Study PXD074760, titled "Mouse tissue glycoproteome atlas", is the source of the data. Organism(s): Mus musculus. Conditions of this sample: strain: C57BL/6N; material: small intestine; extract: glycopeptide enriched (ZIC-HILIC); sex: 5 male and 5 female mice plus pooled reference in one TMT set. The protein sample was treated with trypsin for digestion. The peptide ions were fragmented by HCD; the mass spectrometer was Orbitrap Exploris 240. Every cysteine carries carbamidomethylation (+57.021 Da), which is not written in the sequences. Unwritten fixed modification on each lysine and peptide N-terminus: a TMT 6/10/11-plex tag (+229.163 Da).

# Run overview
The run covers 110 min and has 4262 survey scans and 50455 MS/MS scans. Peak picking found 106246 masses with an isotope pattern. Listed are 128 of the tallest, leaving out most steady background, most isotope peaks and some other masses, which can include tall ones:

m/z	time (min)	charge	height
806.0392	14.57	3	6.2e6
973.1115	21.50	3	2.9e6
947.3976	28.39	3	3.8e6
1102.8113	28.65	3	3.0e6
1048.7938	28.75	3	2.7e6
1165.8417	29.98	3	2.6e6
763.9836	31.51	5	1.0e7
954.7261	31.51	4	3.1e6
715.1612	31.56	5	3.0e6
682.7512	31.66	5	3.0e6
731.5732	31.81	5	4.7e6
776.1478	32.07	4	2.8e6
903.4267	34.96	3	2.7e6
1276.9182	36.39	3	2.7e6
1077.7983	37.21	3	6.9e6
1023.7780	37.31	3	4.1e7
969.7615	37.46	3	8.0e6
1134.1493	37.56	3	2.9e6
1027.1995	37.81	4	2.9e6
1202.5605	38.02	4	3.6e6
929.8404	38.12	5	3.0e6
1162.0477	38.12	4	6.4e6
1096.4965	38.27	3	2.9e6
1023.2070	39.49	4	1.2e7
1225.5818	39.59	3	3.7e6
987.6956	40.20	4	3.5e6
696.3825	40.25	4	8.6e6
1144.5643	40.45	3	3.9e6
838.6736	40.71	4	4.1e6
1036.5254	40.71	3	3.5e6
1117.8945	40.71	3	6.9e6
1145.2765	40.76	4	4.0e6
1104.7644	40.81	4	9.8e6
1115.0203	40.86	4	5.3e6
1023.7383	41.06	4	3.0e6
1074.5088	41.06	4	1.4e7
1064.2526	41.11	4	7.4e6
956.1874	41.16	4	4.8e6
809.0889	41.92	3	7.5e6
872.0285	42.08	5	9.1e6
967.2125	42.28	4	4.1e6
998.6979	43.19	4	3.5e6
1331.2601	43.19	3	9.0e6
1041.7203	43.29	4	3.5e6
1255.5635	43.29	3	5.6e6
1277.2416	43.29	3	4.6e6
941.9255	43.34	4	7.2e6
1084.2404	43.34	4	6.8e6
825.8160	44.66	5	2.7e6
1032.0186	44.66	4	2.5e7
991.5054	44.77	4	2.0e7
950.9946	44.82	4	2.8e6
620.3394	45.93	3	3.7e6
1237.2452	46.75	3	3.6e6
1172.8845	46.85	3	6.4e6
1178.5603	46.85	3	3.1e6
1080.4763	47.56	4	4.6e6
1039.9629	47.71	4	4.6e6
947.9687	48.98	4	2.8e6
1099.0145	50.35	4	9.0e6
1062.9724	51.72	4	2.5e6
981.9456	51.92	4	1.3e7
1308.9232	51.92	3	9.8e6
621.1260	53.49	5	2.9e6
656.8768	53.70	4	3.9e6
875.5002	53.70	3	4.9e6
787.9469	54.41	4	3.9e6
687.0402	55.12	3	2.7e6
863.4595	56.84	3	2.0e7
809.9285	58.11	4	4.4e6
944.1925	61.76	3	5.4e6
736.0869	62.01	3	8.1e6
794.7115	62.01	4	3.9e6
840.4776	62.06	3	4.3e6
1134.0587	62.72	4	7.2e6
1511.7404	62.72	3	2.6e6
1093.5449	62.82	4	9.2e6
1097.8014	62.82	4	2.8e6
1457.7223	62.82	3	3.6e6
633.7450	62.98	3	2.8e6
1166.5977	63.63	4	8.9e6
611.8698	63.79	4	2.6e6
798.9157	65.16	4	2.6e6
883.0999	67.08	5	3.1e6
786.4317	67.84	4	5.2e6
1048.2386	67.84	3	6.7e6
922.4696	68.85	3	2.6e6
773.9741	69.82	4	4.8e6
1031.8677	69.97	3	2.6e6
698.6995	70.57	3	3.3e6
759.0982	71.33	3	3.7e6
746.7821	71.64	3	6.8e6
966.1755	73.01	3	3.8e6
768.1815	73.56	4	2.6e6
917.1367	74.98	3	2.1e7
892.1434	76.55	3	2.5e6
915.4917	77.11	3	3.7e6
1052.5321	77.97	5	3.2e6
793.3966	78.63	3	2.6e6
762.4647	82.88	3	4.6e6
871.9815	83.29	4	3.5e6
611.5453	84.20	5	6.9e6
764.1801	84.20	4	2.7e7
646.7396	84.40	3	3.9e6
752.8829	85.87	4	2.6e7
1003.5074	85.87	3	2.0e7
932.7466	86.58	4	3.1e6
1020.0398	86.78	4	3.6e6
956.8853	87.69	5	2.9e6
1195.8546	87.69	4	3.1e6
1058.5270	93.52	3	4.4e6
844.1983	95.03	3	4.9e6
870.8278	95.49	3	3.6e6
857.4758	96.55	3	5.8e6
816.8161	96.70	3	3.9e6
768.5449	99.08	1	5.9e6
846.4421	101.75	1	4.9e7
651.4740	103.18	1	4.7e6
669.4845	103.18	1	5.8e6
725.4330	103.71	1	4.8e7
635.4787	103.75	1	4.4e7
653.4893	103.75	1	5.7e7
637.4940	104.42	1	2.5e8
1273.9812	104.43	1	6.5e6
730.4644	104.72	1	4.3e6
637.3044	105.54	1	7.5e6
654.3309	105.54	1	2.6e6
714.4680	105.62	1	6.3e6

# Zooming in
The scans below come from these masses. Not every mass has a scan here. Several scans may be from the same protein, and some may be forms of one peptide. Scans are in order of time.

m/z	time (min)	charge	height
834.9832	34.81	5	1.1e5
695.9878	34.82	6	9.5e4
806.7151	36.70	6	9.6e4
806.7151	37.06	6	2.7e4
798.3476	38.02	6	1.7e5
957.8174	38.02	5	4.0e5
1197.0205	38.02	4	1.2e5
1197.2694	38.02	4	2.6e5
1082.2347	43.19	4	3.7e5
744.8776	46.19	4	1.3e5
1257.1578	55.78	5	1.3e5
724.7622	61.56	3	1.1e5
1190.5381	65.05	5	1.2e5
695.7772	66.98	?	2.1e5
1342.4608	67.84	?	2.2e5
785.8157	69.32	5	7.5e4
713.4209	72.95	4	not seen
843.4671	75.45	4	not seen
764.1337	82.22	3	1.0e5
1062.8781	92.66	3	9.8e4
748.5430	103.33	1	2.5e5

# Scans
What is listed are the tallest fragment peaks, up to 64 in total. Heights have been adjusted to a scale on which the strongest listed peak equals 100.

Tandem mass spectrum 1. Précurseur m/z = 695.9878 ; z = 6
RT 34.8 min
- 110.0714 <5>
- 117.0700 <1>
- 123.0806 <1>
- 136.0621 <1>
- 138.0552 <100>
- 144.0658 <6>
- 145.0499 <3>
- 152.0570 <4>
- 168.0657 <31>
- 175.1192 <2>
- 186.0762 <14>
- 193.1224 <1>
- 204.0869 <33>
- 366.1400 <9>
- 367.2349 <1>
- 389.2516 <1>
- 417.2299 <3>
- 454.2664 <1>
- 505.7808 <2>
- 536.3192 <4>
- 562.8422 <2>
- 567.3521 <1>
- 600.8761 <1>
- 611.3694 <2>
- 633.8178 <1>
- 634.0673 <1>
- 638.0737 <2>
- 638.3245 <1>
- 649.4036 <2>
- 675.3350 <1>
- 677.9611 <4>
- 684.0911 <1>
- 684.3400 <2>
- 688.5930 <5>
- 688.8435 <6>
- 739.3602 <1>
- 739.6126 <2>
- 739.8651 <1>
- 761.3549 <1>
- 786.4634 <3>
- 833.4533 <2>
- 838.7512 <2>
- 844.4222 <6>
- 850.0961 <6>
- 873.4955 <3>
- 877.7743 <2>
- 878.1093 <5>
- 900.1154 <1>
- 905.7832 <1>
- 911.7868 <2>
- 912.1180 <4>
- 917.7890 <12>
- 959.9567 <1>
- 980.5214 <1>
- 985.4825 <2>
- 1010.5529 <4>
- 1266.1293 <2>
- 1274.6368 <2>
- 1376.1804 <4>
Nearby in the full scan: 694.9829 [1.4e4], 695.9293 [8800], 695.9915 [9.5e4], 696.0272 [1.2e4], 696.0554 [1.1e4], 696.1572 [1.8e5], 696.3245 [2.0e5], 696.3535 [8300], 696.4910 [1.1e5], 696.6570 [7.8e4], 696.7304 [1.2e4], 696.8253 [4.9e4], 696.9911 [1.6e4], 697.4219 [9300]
Candidates:
1. HSIEHFNNNTDHSHLFTLR, glycosylated (about 1623 Da of glycan, composition uncertain) 0.90
Protein: Kininogen-1 (Kng1, O08677)
Interpreted peaks: ox HexNAc fragment at 138.0552 | ox HexNAc at 204.0869 | ox HexNAc-2H2O at 168.0657 | ox HexNAc-H2O at 186.0762 | Y1(3+) at 917.7890 | ox HexHexNAc at 366.1400 | ox HexNAc fragment at 144.0658 | Y1(4+) M+1 at 688.8435 | Y0(3+) at 850.0961 | Y1(4+) at 688.5930 | immonium H at 110.0714 | Y1(2+) at 1376.1804 | y(8) at 1010.5529 | y(4) at 536.3192 | b(5)(2+) at 417.2299 | y(6) at 786.4634 | y(7) at 873.4955 | y(5) at 649.4036 | y(1) at 175.1192 | Y0(2+) at 1274.6368 | y(8)(2+) at 505.7808 | Y2(3+) at 985.4825 | Y2(4+) M+1 at 739.6126 | b(5) at 833.4533 | b(1) at 367.2349 | Y2(4+) M+2 at 739.8651 | Y2(4+) at 739.3602 | y(3) at 389.2516 | b(11)-NH3(2+) at 761.3549 | b(6) at 980.5214 | b(2) at 454.2664 | b(3) at 567.3521

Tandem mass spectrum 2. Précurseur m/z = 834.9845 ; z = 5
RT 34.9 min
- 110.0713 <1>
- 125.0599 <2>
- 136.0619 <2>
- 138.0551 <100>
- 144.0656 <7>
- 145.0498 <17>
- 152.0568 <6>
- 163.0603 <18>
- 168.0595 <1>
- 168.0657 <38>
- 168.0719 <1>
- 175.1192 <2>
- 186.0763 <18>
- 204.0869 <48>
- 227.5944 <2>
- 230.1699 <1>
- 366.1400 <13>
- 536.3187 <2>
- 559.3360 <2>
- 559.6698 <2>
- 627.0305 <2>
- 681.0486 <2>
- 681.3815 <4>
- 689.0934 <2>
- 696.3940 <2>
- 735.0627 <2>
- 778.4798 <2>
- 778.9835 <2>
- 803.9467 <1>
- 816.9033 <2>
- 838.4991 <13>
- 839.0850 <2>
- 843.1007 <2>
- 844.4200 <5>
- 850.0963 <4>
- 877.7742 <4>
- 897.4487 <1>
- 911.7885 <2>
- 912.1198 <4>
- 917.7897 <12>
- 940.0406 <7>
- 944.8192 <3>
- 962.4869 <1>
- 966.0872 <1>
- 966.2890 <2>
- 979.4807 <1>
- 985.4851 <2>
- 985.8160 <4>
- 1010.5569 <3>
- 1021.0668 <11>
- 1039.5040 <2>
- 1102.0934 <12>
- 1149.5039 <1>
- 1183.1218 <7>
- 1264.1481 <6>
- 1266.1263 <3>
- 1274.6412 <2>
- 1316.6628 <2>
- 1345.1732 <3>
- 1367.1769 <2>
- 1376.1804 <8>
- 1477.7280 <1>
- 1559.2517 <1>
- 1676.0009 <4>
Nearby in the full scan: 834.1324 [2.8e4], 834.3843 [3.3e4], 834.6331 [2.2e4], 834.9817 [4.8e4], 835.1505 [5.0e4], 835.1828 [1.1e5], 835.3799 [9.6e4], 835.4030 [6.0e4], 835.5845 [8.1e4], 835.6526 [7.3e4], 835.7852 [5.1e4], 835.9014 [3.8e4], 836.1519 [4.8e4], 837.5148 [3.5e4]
Candidates:
1. HSIEHFNNNTDHSHLFTLR, glycosylated (about 1623 Da of glycan, composition uncertain) 0.90
Protein: Kininogen-1 (Kng1, O08677)
Interpreted peaks: ox HexNAc fragment at 138.0551 | ox HexNAc at 204.0869 | ox HexNAc-2H2O at 168.0657 | ox HexNAc-H2O at 186.0763 | ox HexHexNAc at 366.1400 | Y1(3+) at 917.7897 | Y1(2+) at 1376.1804 | ox HexNAc fragment at 144.0656 | Y2(3+) M+1 at 985.8160 | Y0(3+) at 850.0963 | y(8) at 1010.5569 | Y0(2+) at 1274.6412 | y(17)-NH3(2+) at 1039.5040 | y(4) at 536.3187 | y(1) at 175.1192 | Y2(3+) at 985.4851 | b(4) at 696.3940 | b(6)-H2O at 962.4869 | immonium H at 110.0713 | tag ion at 230.1699 | Y2(2+) at 1477.7280

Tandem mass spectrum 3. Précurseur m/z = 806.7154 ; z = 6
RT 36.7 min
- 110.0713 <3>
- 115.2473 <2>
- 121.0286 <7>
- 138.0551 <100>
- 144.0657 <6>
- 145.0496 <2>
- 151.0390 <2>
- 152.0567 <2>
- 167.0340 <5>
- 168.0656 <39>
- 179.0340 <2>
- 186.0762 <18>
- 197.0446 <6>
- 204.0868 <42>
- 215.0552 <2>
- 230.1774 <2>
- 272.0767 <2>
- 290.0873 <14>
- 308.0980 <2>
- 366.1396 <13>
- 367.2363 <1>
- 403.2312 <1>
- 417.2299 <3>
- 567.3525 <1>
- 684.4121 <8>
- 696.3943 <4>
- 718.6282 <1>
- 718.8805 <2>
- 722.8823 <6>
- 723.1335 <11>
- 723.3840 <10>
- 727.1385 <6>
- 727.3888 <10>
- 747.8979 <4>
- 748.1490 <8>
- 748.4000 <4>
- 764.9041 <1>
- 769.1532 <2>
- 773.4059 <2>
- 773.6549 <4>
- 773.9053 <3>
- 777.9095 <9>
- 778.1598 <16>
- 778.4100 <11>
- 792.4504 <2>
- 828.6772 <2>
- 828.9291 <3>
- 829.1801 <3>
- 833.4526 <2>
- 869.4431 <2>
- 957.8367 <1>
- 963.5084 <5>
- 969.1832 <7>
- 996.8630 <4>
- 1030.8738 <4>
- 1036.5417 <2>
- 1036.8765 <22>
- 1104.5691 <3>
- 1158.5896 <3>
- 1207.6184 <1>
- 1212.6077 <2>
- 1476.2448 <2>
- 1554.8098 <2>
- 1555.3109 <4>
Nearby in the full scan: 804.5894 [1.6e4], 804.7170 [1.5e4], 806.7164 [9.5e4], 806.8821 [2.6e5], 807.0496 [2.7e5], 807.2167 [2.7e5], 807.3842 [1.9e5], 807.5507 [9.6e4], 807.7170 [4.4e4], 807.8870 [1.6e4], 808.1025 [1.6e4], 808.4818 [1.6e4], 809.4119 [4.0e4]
Candidates:
1. HSIEHFNNNTDHSHLFTLRK carrying about 1930 Da of N-glycan of unsettled composition 0.90
Protein: Kininogen-1 (Kng1, O08677)
Interpreted peaks: ox HexNAc fragment at 138.0551 | ox HexNAc at 204.0868 | ox HexNAc-2H2O at 168.0656 | Y1(3+) at 1036.8765 | ox HexNAc-H2O at 186.0762 | Y1(4+) M+1 at 778.1598 | ox NeuGc-H2O at 290.0873 | ox HexHexNAc at 366.1396 | Y1(4+) M+2 at 778.4100 | Y0(4+) M+1 at 727.3888 | Y1(4+) at 777.9095 | y(9)(2+) at 684.4121 | Y0(3+) at 969.1832 | Y0(4+) at 727.1385 | ox HexNAc fragment at 144.0657 | y(14)(2+) at 963.5084 | b(4) at 696.3943 | Y1(2+) M+1 at 1555.3109 | Y2(3+) at 1104.5691 | Y3(3+) at 1158.5896 | Y2(4+) M+1 at 828.9291 | Y2(4+) M+2 at 829.1801 | immonium H at 110.0713 | b(5)(2+) at 417.2299 | Y4(3+) at 1212.6077 | Y2(4+) at 828.6772 | b(5) at 833.4526 | y(11)(2+) at 792.4504 | Y1(2+) at 1554.8098 | ox NeuGc at 308.0980 | b(3) at 567.3525 | b(1) at 367.2363

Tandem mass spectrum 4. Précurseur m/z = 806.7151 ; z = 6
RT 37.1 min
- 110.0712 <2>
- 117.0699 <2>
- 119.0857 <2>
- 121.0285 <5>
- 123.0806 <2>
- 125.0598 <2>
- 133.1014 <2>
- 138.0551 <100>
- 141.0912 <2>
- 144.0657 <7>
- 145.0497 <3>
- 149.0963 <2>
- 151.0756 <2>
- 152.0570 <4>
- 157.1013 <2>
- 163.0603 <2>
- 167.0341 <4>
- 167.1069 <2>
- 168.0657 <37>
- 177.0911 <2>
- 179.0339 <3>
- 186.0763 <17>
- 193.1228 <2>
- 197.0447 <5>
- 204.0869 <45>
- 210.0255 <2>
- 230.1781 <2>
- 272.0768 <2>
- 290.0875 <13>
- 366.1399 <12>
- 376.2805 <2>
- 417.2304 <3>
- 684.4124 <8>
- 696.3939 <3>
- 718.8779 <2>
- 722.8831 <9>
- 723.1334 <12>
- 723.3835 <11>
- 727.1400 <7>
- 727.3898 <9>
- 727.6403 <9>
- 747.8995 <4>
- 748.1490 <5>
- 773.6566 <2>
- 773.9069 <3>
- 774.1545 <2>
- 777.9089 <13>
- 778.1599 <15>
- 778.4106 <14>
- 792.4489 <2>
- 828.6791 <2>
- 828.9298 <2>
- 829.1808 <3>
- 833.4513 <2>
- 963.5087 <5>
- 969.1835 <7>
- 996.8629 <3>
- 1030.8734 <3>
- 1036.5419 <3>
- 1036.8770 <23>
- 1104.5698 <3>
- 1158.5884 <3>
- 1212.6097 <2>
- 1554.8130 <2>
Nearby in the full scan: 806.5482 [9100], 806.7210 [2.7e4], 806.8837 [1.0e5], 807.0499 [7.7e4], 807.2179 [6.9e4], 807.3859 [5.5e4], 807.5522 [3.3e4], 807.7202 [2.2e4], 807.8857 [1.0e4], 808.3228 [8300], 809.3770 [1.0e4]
Candidates:
1. HSIEHFNNNTDHSHLFTLRK carrying about 1930 Da of N-glycan of unsettled composition 0.90
Protein: Kininogen-1 (Kng1, O08677)
Interpreted peaks: ox HexNAc fragment at 138.0551 | ox HexNAc at 204.0869 | ox HexNAc-2H2O at 168.0657 | Y1(3+) at 1036.8770 | ox HexNAc-H2O at 186.0763 | Y1(4+) M+1 at 778.1599 | Y1(4+) M+2 at 778.4106 | Y1(4+) at 777.9089 | ox NeuGc-H2O at 290.0875 | ox HexHexNAc at 366.1399 | Y0(4+) M+2 at 727.6403 | Y0(4+) M+1 at 727.3898 | y(9)(2+) at 684.4124 | ox HexNAc fragment at 144.0657 | Y0(4+) at 727.1400 | Y0(3+) at 969.1835 | y(14)(2+) at 963.5087 | Y2(3+) at 1104.5698 | b(4) at 696.3939 | Y3(3+) at 1158.5884 | b(5)(2+) at 417.2304 | Y2(4+) M+2 at 829.1808 | Y2(4+) M+1 at 828.9298 | immonium H at 110.0712 | Y1(2+) at 1554.8130 | b(5) at 833.4513 | y(11)(2+) at 792.4489 | Y2(4+) at 828.6791 | y(1) at 376.2805 | Y4(3+) at 1212.6097

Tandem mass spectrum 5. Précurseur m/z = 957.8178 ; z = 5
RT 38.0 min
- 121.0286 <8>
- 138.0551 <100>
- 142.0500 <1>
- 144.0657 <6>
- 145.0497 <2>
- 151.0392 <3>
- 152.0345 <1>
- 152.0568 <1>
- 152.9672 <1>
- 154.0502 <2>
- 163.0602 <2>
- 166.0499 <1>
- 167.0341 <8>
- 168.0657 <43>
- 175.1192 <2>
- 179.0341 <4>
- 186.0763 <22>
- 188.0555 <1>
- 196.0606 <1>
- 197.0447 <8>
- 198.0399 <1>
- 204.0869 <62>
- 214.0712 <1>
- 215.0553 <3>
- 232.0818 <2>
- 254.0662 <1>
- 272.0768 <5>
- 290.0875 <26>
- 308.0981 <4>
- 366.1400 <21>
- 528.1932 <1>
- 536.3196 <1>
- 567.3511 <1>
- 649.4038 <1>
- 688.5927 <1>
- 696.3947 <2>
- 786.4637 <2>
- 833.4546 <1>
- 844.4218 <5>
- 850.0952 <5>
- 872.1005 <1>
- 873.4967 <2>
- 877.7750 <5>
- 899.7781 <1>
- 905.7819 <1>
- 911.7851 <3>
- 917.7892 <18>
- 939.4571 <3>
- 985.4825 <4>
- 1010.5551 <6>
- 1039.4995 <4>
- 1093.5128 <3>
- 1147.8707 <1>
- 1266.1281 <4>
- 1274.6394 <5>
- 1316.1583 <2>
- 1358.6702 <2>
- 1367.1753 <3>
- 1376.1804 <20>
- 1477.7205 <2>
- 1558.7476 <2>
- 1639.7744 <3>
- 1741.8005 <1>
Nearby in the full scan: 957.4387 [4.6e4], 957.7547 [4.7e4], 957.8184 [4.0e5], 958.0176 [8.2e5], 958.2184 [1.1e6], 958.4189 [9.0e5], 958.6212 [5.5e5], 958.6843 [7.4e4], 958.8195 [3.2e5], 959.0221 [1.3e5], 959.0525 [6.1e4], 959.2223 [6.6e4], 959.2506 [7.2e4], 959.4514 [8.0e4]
Candidates:
1. HSIEHFNN[Glycan:HexNAc4Hex5NeuGc2]NTDHSHLFTLR 0.90
Protein: Kininogen-1 (Kng1, O08677)
Interpreted peaks: ox HexNAc fragment at 138.0551 | ox HexNAc at 204.0869 | ox HexNAc-2H2O at 168.0657 | ox NeuGc-H2O at 290.0875 | ox HexNAc-H2O at 186.0763 | ox HexHexNAc at 366.1400 | Y1(2+) at 1376.1804 | Y1(3+) at 917.7892 | ox HexNAc fragment at 144.0657 | y(8) at 1010.5551 | Y0(3+) at 850.0952 | Y0(2+) at 1274.6394 | Y2(3+) at 985.4825 | y(17)-NH3(2+) at 1039.4995 | ox NeuGc at 308.0981 | Y4(2+) at 1639.7744 | Y4(3+) at 1093.5128 | b(4) at 696.3947 | Y3(2+) at 1558.7476 | Y2(2+) at 1477.7205 | y(1) at 175.1192 | y(7) at 873.4967 | y(6) at 786.4637 | b(5) at 833.4546 | y(4) at 536.3196 | ox Hex2HexNAc at 528.1932 | b(3) at 567.3511 | y(5) at 649.4038 | Y1(4+) at 688.5927

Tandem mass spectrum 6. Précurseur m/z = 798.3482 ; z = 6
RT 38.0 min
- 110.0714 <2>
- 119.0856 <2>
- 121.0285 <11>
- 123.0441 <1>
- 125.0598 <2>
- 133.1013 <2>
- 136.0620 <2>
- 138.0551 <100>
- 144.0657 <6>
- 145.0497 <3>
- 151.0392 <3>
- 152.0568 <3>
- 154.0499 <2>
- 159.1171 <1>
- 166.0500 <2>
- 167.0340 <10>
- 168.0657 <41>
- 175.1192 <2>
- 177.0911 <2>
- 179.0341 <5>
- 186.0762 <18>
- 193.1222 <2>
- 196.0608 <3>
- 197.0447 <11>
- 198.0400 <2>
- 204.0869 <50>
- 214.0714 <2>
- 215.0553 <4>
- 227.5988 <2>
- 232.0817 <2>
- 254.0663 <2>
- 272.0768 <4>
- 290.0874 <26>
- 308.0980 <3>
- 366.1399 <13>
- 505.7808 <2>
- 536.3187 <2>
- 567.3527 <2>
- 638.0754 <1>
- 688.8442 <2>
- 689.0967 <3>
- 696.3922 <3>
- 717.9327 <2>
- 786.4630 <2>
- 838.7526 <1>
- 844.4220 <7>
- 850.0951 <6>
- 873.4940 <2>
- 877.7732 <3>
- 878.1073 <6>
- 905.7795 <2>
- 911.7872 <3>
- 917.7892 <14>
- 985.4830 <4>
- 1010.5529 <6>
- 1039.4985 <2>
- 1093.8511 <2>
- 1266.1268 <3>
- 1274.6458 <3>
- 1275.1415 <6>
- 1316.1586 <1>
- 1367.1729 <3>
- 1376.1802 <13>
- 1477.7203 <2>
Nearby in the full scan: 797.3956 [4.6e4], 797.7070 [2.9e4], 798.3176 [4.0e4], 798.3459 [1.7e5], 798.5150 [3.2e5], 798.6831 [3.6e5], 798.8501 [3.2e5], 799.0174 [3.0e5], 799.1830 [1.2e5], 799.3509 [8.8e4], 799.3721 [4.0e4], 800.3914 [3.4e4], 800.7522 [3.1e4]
Candidates:
1. HSIEHFNN[Glycan:HexNAc4Hex5NeuGc2]NTDHSHLFTLR 0.90
Protein: Kininogen-1 (Kng1, O08677)
Interpreted peaks: ox HexNAc fragment at 138.0551 | ox HexNAc at 204.0869 | ox HexNAc-2H2O at 168.0657 | ox NeuGc-H2O at 290.0874 | ox HexNAc-H2O at 186.0762 | Y1(3+) at 917.7892 | ox HexHexNAc at 366.1399 | Y1(2+) at 1376.1802 | Y0(3+) at 850.0951 | Y0(2+) M+1 at 1275.1415 | ox HexNAc fragment at 144.0657 | y(8) at 1010.5529 | Y2(3+) at 985.4830 | ox NeuGc at 308.0980 | Y0(2+) at 1274.6458 | b(4) at 696.3922 | y(17)-NH3(2+) at 1039.4985 | y(6) at 786.4630 | immonium H at 110.0714 | y(7) at 873.4940 | y(1) at 175.1192 | y(4) at 536.3187 | y(8)(2+) at 505.7808 | Y2(2+) at 1477.7203

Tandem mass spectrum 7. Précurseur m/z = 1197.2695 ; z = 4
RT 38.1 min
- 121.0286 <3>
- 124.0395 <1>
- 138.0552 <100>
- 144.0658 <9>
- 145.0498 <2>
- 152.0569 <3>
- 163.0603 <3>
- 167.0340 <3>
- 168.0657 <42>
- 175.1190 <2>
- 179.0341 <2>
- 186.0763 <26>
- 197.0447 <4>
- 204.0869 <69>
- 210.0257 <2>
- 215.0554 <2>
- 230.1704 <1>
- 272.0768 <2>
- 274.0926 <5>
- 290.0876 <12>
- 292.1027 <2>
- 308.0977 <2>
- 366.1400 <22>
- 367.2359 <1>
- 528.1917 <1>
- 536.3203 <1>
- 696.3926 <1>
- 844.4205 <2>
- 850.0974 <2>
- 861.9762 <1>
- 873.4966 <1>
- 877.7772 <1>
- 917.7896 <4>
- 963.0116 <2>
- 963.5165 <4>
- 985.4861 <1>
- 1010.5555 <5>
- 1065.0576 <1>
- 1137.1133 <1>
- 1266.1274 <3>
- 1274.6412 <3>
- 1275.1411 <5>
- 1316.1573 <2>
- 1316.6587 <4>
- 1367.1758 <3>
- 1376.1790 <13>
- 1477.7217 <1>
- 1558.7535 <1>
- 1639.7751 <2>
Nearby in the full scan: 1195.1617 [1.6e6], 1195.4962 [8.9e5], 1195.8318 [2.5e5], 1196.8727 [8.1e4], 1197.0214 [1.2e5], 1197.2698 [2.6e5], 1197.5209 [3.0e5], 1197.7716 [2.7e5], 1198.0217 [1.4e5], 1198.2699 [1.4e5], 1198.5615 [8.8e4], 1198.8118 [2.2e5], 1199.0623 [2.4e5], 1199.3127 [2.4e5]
Candidates:
1. HSIEHFNNNTDHSHLFTLR with an N-glycan of about 2238 Da, composition not settled 0.90
Protein: Kininogen-1 (Kng1, O08677)
Interpreted peaks: ox HexNAc fragment at 138.0552 | ox HexNAc at 204.0869 | ox HexNAc-2H2O at 168.0657 | ox HexNAc-H2O at 186.0763 | ox HexHexNAc at 366.1400 | Y1(2+) at 1376.1790 | ox HexNAc fragment at 144.0658 | Y0(2+) M+1 at 1275.1411 | ox NeuAc-H2O at 274.0926 | y(8) at 1010.5555 | Y1(3+) at 917.7896 | Y0(2+) at 1274.6412 | Y0(3+) at 850.0974 | ox NeuAc at 292.1027 | y(1) at 175.1190 | Y4(2+) at 1639.7751 | Y2(2+) at 1477.7217 | b(4) at 696.3926 | Y3(2+) at 1558.7535 | Y2(3+) at 985.4861 | tag ion at 230.1704 | y(7) at 873.4966 | ox Hex2HexNAc at 528.1917 | y(4) at 536.3203

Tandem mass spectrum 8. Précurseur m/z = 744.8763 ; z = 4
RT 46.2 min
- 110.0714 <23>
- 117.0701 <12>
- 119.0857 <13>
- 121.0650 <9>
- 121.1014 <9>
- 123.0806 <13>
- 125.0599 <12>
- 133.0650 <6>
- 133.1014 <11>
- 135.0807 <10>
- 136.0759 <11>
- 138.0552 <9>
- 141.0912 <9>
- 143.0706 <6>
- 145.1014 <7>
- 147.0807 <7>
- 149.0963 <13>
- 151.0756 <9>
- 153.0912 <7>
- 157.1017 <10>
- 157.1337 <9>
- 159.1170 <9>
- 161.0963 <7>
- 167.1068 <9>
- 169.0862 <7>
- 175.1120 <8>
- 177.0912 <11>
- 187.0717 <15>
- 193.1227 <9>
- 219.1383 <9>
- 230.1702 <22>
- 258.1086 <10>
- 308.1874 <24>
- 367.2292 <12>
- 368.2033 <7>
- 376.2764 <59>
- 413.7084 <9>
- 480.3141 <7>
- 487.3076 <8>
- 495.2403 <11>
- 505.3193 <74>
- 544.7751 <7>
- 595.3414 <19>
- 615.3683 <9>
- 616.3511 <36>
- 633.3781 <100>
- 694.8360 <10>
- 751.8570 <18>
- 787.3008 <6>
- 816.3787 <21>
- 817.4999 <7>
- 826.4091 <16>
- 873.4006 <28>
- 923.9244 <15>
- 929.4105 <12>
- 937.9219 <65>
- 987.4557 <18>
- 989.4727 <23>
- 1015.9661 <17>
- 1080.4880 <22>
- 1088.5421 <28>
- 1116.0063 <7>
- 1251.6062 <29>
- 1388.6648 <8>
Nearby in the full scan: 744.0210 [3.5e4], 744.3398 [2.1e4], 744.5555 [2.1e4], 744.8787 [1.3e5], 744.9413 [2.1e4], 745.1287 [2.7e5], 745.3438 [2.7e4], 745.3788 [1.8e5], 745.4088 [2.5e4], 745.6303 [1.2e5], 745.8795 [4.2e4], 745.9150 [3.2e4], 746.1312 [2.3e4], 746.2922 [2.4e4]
Candidates:
1. HIDCAYVYHNENEVGEAIQEK 0.99
Protein: Aldo-keto reductase family 1 member B7 (Akr1b7, P21300)
Interpreted peaks: y(3) at 633.3781 | y(2) at 505.3193 | b(13)(2+) at 937.9219 | y(1) at 376.2764 | b(8) at 1251.6062 | b(12)(2+) at 873.4006 | b(7) at 1088.5421 | y(3)-H2O(2+) at 308.1874 | b(6) at 989.4727 | immonium H at 110.0714 | b(16)(2+) at 1080.4880 | tag ion at 230.1702 | b(11)(2+) at 816.3787 | b(3) at 595.3414 | b(14)(2+) at 987.4557 | b(10)(2+) at 751.8570 | b(15)(2+) at 1015.9661 | b(5) at 826.4091 | GE internal at 187.0717 | b(13)-NH3(2+) at 929.4105 | b(1) at 367.2292 | immonium Y at 136.0759 | b(6)(2+) at 495.2403 | b(9)(2+) at 694.8360 | QE internal at 258.1086 | y(3)-H2O at 615.3683 | b(5)(2+) at 413.7084 | y(2)-H2O at 487.3076 | b(9) at 1388.6648 | b(7)(2+) at 544.7751 | b(2) at 480.3141 | y(5) at 817.4999 | b(17)(2+) at 1116.0063

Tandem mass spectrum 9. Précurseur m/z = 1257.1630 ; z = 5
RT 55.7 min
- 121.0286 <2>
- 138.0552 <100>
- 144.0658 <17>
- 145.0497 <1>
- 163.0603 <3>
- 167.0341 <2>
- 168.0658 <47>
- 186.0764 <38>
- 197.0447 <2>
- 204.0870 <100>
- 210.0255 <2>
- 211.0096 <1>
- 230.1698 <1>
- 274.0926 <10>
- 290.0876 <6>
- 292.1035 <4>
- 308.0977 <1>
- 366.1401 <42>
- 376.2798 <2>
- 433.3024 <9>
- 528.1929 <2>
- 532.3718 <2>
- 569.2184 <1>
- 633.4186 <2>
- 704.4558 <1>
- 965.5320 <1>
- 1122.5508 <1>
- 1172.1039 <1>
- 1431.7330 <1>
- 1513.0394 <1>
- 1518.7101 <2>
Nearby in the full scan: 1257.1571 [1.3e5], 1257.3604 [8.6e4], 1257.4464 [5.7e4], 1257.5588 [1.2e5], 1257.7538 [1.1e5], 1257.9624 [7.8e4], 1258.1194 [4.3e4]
Candidates: no peptide assigned

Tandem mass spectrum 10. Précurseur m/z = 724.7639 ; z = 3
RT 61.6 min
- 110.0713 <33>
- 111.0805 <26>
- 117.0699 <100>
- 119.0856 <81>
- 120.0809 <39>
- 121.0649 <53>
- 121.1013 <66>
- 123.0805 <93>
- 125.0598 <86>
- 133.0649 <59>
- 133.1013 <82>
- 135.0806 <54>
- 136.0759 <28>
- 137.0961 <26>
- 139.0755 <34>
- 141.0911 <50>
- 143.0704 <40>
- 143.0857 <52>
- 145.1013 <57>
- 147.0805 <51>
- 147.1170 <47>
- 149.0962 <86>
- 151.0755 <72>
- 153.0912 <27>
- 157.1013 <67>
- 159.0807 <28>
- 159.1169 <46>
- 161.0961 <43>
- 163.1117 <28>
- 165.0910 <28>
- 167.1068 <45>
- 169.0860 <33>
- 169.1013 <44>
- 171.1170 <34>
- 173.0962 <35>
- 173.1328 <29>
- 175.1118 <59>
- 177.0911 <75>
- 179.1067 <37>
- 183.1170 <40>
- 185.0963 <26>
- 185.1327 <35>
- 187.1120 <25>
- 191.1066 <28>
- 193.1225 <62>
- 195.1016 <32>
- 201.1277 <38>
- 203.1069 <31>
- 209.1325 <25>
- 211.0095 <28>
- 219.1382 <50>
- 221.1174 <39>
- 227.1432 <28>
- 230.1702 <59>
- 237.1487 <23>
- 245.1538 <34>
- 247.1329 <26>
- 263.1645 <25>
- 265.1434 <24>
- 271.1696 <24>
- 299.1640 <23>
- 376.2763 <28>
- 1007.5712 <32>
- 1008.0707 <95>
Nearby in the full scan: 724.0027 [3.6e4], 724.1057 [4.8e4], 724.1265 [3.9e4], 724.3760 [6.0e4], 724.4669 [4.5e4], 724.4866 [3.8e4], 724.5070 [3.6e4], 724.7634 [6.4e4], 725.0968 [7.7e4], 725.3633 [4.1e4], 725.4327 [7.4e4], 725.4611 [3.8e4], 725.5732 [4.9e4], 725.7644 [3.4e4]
Candidates:
1. GCLELIKEAGVQIAGR 0.60
2. anything else 0.40
Protein: C-1-tetrahydrofolate synthase, cytoplasmic (Mthfd1, Q922D8), if the peptide is right
Interpreted peaks: tag ion at 230.1702

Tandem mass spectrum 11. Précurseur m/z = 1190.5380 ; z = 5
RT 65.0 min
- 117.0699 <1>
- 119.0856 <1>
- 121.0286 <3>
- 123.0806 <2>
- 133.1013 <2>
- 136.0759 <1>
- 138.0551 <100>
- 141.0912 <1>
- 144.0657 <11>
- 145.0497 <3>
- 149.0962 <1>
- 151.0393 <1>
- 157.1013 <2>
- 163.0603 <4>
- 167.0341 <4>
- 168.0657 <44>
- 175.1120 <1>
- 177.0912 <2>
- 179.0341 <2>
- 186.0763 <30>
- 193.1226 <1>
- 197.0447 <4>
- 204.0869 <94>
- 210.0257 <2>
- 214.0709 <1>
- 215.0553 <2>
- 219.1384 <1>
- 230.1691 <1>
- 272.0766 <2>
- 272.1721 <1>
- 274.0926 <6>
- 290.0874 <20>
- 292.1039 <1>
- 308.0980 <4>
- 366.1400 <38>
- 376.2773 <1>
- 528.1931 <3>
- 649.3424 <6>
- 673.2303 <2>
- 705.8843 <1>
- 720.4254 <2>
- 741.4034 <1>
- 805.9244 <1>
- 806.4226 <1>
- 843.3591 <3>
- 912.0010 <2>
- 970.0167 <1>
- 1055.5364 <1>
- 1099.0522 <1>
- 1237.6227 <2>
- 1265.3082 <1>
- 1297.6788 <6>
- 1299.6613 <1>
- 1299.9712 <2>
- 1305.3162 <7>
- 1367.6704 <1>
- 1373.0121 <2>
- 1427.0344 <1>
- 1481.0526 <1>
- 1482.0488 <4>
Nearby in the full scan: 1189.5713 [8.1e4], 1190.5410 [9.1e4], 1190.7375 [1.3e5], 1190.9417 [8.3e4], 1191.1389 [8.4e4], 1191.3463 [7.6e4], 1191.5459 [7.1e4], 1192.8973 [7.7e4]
Candidates:
1. IANFSQSCTLYSGDDLVEALPKPCPGCPR, glycosylated (about 2238 Da of glycan, composition uncertain) 0.90
Protein: Kininogen-1 (Kng1, O08677)
Interpreted peaks: ox HexNAc fragment at 138.0551 | ox HexNAc at 204.0869 | ox HexNAc-2H2O at 168.0657 | ox HexHexNAc at 366.1400 | ox HexNAc-H2O at 186.0763 | ox HexNAc fragment at 144.0657 | Y1(3+) at 1305.3162 | y(9)(2+) at 649.3424 | ox NeuAc-H2O at 274.0926 | y(9) at 1297.6788 | ox Hex2HexNAc at 528.1931 | y(7) at 843.3591 | Y2(3+) at 1373.0121 | y(14)(2+) at 912.0010 | Y0(3+) at 1237.6227 | ox NeuAc at 292.1039 | y(10)(2+) at 705.8843 | y(12)(2+) M+1 at 806.4226 | tag ion at 230.1691 | y(18)(2+) at 1099.0522 | y(11)(2+) at 741.4034 | Y4(3+) at 1481.0526 | Y3(3+) at 1427.0344 | y(17)(2+) at 1055.5364 | y(12)(2+) at 805.9244 | y(2) at 272.1721 | immonium Y at 136.0759 | y(22)(2+) at 1367.6704

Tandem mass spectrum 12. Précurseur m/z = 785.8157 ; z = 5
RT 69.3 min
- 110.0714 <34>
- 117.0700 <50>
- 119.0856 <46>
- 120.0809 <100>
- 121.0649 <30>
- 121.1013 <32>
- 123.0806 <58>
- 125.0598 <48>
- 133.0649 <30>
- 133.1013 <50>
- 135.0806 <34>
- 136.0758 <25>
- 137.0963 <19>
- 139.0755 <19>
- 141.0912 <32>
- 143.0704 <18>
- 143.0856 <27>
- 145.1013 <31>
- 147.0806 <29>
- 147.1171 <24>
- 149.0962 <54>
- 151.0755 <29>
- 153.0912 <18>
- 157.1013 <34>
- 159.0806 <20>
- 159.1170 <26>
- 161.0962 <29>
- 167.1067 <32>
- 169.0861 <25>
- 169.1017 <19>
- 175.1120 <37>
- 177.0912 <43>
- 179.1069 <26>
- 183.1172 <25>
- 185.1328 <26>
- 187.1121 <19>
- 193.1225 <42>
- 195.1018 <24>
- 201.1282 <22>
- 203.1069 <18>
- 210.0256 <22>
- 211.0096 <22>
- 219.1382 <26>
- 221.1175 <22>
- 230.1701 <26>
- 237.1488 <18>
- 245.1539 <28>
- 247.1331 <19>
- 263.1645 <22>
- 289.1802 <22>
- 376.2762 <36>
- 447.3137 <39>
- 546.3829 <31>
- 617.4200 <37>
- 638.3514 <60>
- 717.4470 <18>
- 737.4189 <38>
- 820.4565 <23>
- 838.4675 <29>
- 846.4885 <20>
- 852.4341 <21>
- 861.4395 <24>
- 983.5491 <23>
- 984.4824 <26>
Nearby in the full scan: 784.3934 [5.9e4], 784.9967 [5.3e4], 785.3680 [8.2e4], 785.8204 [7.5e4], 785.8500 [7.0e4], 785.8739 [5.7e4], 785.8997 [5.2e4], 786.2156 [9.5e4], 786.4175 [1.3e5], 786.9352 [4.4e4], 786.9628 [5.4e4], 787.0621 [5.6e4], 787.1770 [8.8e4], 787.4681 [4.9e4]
Candidates:
1. GFGFVTFENEDVVEKVCEIHFHEINNK 0.90
Protein: RNA-binding protein Musashi homolog 2 (Msi2, Q920Q6)
Interpreted peaks: immonium F at 120.0809 | b(4) at 638.3514 | b(5) at 737.4189 | y(1) at 376.2762 | immonium H at 110.0714 | b(6) at 838.4675 | tag ion at 230.1701 | b(6)-H2O at 820.4565 | y(6) at 983.5491 | y(5) at 846.4885 | y(2)-NH3(2+) at 237.1488 | y(4) at 717.4470

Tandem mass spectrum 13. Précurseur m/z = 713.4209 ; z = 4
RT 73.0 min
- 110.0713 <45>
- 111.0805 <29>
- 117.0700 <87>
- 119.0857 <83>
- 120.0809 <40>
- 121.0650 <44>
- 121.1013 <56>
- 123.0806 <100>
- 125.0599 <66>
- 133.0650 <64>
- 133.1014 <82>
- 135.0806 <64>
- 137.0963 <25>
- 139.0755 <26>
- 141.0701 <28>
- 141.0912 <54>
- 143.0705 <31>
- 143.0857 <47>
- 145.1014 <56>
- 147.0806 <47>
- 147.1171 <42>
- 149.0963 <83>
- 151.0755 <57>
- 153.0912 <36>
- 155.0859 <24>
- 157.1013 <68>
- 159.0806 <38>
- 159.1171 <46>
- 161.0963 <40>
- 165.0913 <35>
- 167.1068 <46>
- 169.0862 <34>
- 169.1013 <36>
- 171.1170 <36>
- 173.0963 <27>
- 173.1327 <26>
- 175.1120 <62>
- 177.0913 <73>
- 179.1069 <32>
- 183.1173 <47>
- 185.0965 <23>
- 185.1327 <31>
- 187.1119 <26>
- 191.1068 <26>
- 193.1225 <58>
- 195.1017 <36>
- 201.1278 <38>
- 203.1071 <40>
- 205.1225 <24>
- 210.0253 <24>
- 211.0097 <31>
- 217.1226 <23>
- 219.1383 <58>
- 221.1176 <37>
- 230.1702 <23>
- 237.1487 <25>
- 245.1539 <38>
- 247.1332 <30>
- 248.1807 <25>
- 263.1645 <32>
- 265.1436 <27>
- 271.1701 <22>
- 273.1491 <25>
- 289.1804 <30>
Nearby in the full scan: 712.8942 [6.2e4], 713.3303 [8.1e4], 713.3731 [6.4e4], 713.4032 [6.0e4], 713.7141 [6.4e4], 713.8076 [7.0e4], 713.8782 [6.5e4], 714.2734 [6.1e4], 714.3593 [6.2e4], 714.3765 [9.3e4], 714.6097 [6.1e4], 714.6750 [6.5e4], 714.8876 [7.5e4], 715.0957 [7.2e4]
Candidates: no confident match

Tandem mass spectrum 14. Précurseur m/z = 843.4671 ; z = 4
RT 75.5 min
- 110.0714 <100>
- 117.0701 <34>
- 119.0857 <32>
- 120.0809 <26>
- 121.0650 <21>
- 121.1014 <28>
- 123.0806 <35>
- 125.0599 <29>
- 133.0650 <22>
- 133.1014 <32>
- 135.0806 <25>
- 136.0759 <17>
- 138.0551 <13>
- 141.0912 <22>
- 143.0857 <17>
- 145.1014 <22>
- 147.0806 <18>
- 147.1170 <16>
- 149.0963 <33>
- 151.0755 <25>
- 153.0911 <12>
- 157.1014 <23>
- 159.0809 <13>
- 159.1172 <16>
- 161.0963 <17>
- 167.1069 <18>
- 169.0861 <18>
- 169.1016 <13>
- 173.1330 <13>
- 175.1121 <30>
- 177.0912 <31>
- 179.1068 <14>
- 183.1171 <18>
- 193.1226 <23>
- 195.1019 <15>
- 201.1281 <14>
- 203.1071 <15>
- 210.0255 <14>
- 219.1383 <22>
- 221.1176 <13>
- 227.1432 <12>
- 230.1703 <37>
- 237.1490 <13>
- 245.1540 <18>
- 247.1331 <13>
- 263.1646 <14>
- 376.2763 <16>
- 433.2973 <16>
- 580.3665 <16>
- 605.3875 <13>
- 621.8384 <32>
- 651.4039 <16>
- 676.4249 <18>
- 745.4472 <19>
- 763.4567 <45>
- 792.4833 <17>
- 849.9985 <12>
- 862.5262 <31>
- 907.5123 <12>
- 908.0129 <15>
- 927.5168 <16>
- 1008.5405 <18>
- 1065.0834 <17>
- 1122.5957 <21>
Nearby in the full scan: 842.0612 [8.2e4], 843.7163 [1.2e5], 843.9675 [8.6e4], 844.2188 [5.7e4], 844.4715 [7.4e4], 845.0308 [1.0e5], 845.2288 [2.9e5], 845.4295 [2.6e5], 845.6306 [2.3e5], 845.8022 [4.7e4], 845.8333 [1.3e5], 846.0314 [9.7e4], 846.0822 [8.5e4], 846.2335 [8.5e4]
Candidates:
1. IYVASVHQDLSDDDIKSVFEAFGK 0.99
Protein: Poly(U)-binding-splicing factor PUF60 (Puf60, Q3UEB3)
Interpreted peaks: immonium H at 110.0714 | b(5) at 763.4567 | tag ion at 230.1703 | b(9)(2+) at 621.8384 | b(6) at 862.5262 | immonium F at 120.0809 | y(16)(2+) at 1122.5957 | b(5)-H2O at 745.4472 | y(14)(2+) at 1008.5405 | b(4) at 676.4249 | y(10)(2+) at 792.4833 | immonium Y at 136.0759 | y(15)(2+) at 1065.0834 | y(6) at 927.5168 | y(4) at 651.4039 | y(2) at 433.2973 | y(1) at 376.2763 | y(3) at 580.3665 | y(12)(2+) M+1 at 908.0129 | b(3) at 605.3875 | y(11)(2+) at 849.9985 | y(12)(2+) at 907.5123

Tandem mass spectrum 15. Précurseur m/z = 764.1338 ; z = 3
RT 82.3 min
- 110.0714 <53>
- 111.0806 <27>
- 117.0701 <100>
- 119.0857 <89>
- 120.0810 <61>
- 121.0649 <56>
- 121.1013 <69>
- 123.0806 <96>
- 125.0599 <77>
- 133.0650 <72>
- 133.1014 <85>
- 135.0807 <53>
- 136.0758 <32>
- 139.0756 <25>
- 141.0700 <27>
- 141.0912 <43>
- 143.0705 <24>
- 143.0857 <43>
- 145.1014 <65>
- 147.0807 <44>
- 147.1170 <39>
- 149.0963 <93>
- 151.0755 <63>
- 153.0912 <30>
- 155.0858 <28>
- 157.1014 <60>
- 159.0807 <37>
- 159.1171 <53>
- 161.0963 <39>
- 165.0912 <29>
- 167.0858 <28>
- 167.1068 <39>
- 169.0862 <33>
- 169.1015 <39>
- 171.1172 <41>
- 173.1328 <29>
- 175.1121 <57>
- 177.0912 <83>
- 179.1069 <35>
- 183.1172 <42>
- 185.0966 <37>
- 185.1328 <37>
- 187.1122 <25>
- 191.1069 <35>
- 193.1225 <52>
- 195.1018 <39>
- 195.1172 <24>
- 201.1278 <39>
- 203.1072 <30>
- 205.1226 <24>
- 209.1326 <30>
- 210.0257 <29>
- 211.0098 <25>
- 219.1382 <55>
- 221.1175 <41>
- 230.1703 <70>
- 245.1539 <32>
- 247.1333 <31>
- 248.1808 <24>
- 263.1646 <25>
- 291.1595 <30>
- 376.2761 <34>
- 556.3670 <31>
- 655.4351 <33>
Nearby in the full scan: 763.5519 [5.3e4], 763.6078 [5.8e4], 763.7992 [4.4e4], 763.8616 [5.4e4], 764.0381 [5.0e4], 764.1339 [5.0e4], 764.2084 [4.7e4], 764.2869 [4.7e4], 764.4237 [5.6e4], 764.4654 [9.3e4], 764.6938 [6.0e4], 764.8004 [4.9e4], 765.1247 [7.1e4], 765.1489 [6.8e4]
Candidates:
1. AAALVLQTIWGYKELR 0.60
2. PPPAKPHIFATRSRTR 0.15
3. anything else 0.25
The fragments do not clearly separate these candidates.
Protein: Catenin delta-1 (Ctnnd1, P30999), if the peptide is right
Interpreted peaks under the best match: tag ion at 230.1703 | b(5) at 655.4351 | immonium Y at 136.0758 | b(4) at 556.3670

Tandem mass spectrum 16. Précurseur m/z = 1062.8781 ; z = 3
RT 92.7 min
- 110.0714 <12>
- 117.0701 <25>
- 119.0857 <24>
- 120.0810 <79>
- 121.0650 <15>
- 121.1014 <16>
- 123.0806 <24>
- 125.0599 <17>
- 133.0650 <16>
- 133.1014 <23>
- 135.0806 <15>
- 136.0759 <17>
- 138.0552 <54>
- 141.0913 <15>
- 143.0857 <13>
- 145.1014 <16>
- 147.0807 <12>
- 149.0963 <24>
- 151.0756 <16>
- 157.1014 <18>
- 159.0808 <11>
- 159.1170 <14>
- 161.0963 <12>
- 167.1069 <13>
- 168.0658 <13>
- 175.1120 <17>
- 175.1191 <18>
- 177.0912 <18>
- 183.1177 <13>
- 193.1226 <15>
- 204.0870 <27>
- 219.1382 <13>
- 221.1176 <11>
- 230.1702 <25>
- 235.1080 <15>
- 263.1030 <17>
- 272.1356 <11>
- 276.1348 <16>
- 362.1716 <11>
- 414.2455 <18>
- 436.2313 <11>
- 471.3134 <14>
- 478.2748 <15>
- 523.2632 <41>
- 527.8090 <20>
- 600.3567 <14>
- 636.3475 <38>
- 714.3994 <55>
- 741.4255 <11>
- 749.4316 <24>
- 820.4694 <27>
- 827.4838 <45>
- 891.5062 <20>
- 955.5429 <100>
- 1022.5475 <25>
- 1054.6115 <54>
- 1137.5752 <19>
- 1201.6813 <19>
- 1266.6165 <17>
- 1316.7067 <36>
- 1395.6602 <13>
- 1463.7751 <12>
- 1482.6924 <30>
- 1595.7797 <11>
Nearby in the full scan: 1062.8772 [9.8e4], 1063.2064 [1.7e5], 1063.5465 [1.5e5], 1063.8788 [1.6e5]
Candidates:
1. IQENLQVFDFQLSEEDMAAILSFNR 0.95
Protein: Aldo-keto reductase family 1 member B7 (Akr1b7, P21300)
Interpreted peaks: b(6) at 955.5429 | immonium F at 120.0810 | b(4) at 714.3994 | b(7) at 1054.6115 | b(5) at 827.4838 | y(4) at 523.2632 | y(5) at 636.3475 | b(9) at 1316.7067 | y(13) at 1482.6924 | y(7) at 820.4694 | tag ion at 230.1702 | y(9) at 1022.5475 | y(6) at 749.4316 | y(8) at 891.5062 | b(8) at 1201.6813 | y(10) at 1137.5752 | y(1) at 175.1191 | FD internal at 263.1030 | y(11) at 1266.6165 | FQ internal at 276.1348 | SF internal at 235.1080 | b(2) at 471.3134 | b(3) at 600.3567 | y(12) at 1395.6602 | b(10) at 1463.7751 | y(14) at 1595.7797 | y(3) at 436.2313 | VFD internal at 362.1716 | y(2)-NH3 at 272.1356

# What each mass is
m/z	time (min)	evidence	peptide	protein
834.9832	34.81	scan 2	HSIEHFNNNTDHSHLFTLR with an N-glycan of about 1623 Da, composition not settled	Kng1
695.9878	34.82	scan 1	HSIEHFNNNTDHSHLFTLR with an N-glycan of about 1623 Da, composition not settled	Kng1
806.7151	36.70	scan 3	HSIEHFNNNTDHSHLFTLRK with an N-glycan of about 1930 Da, composition not settled	Kng1
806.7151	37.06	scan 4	HSIEHFNNNTDHSHLFTLRK plus an N-glycan near 1930 Da; its composition is open	Kng1
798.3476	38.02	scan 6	HSIEHFNN[Glycan:HexNAc4Hex5NeuGc2]NTDHSHLFTLR	Kng1
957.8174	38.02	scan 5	HSIEHFNN[Glycan:HexNAc4Hex5NeuGc2]NTDHSHLFTLR	Kng1
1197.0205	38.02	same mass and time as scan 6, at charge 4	HSIEHFNN[Glycan:HexNAc4Hex5NeuGc2]NTDHSHLFTLR	Kng1
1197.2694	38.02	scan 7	HSIEHFNNNTDHSHLFTLR plus an N-glycan near 2238 Da; its composition is open	Kng1
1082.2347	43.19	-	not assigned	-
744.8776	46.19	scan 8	HIDCAYVYHNENEVGEAIQEK	Akr1b7
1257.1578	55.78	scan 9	not assigned	-
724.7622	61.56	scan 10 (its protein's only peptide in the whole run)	GCLELIKEAGVQIAGR (uncertain)	Mthfd1, if the peptide is right (rests on one peptide)
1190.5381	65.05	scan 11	IANFSQSCTLYSGDDLVEALPKPCPGCPR plus an N-glycan near 2238 Da; its composition is open	Kng1
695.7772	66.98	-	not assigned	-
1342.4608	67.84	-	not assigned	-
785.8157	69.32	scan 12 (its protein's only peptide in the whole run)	GFGFVTFENEDVVEKVCEIHFHEINNK	Msi2 (rests on one peptide)
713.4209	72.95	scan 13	not assigned	-
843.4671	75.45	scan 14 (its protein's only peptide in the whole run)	IYVASVHQDLSDDDIKSVFEAFGK	Puf60 (rests on one peptide)
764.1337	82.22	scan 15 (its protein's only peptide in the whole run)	AAALVLQTIWGYKELR (uncertain)	Ctnnd1, if the peptide is right (rests on one peptide)
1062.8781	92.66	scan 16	IQENLQVFDFQLSEEDMAAILSFNR	Akr1b7
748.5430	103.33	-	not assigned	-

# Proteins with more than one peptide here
- Scans 1, 2, 3, 4, 5, 6, 7 and 11: 3 peptides of Kininogen-1 (Kng1, O08677). These scans cover residues 161-180 and 240-268 of its 661 residues.
- Scans 8 and 16: 2 peptides of Aldo-keto reductase family 1 member B7 (Akr1b7, P21300). These scans cover residues 42-62 and 270-294 of its 316 residues.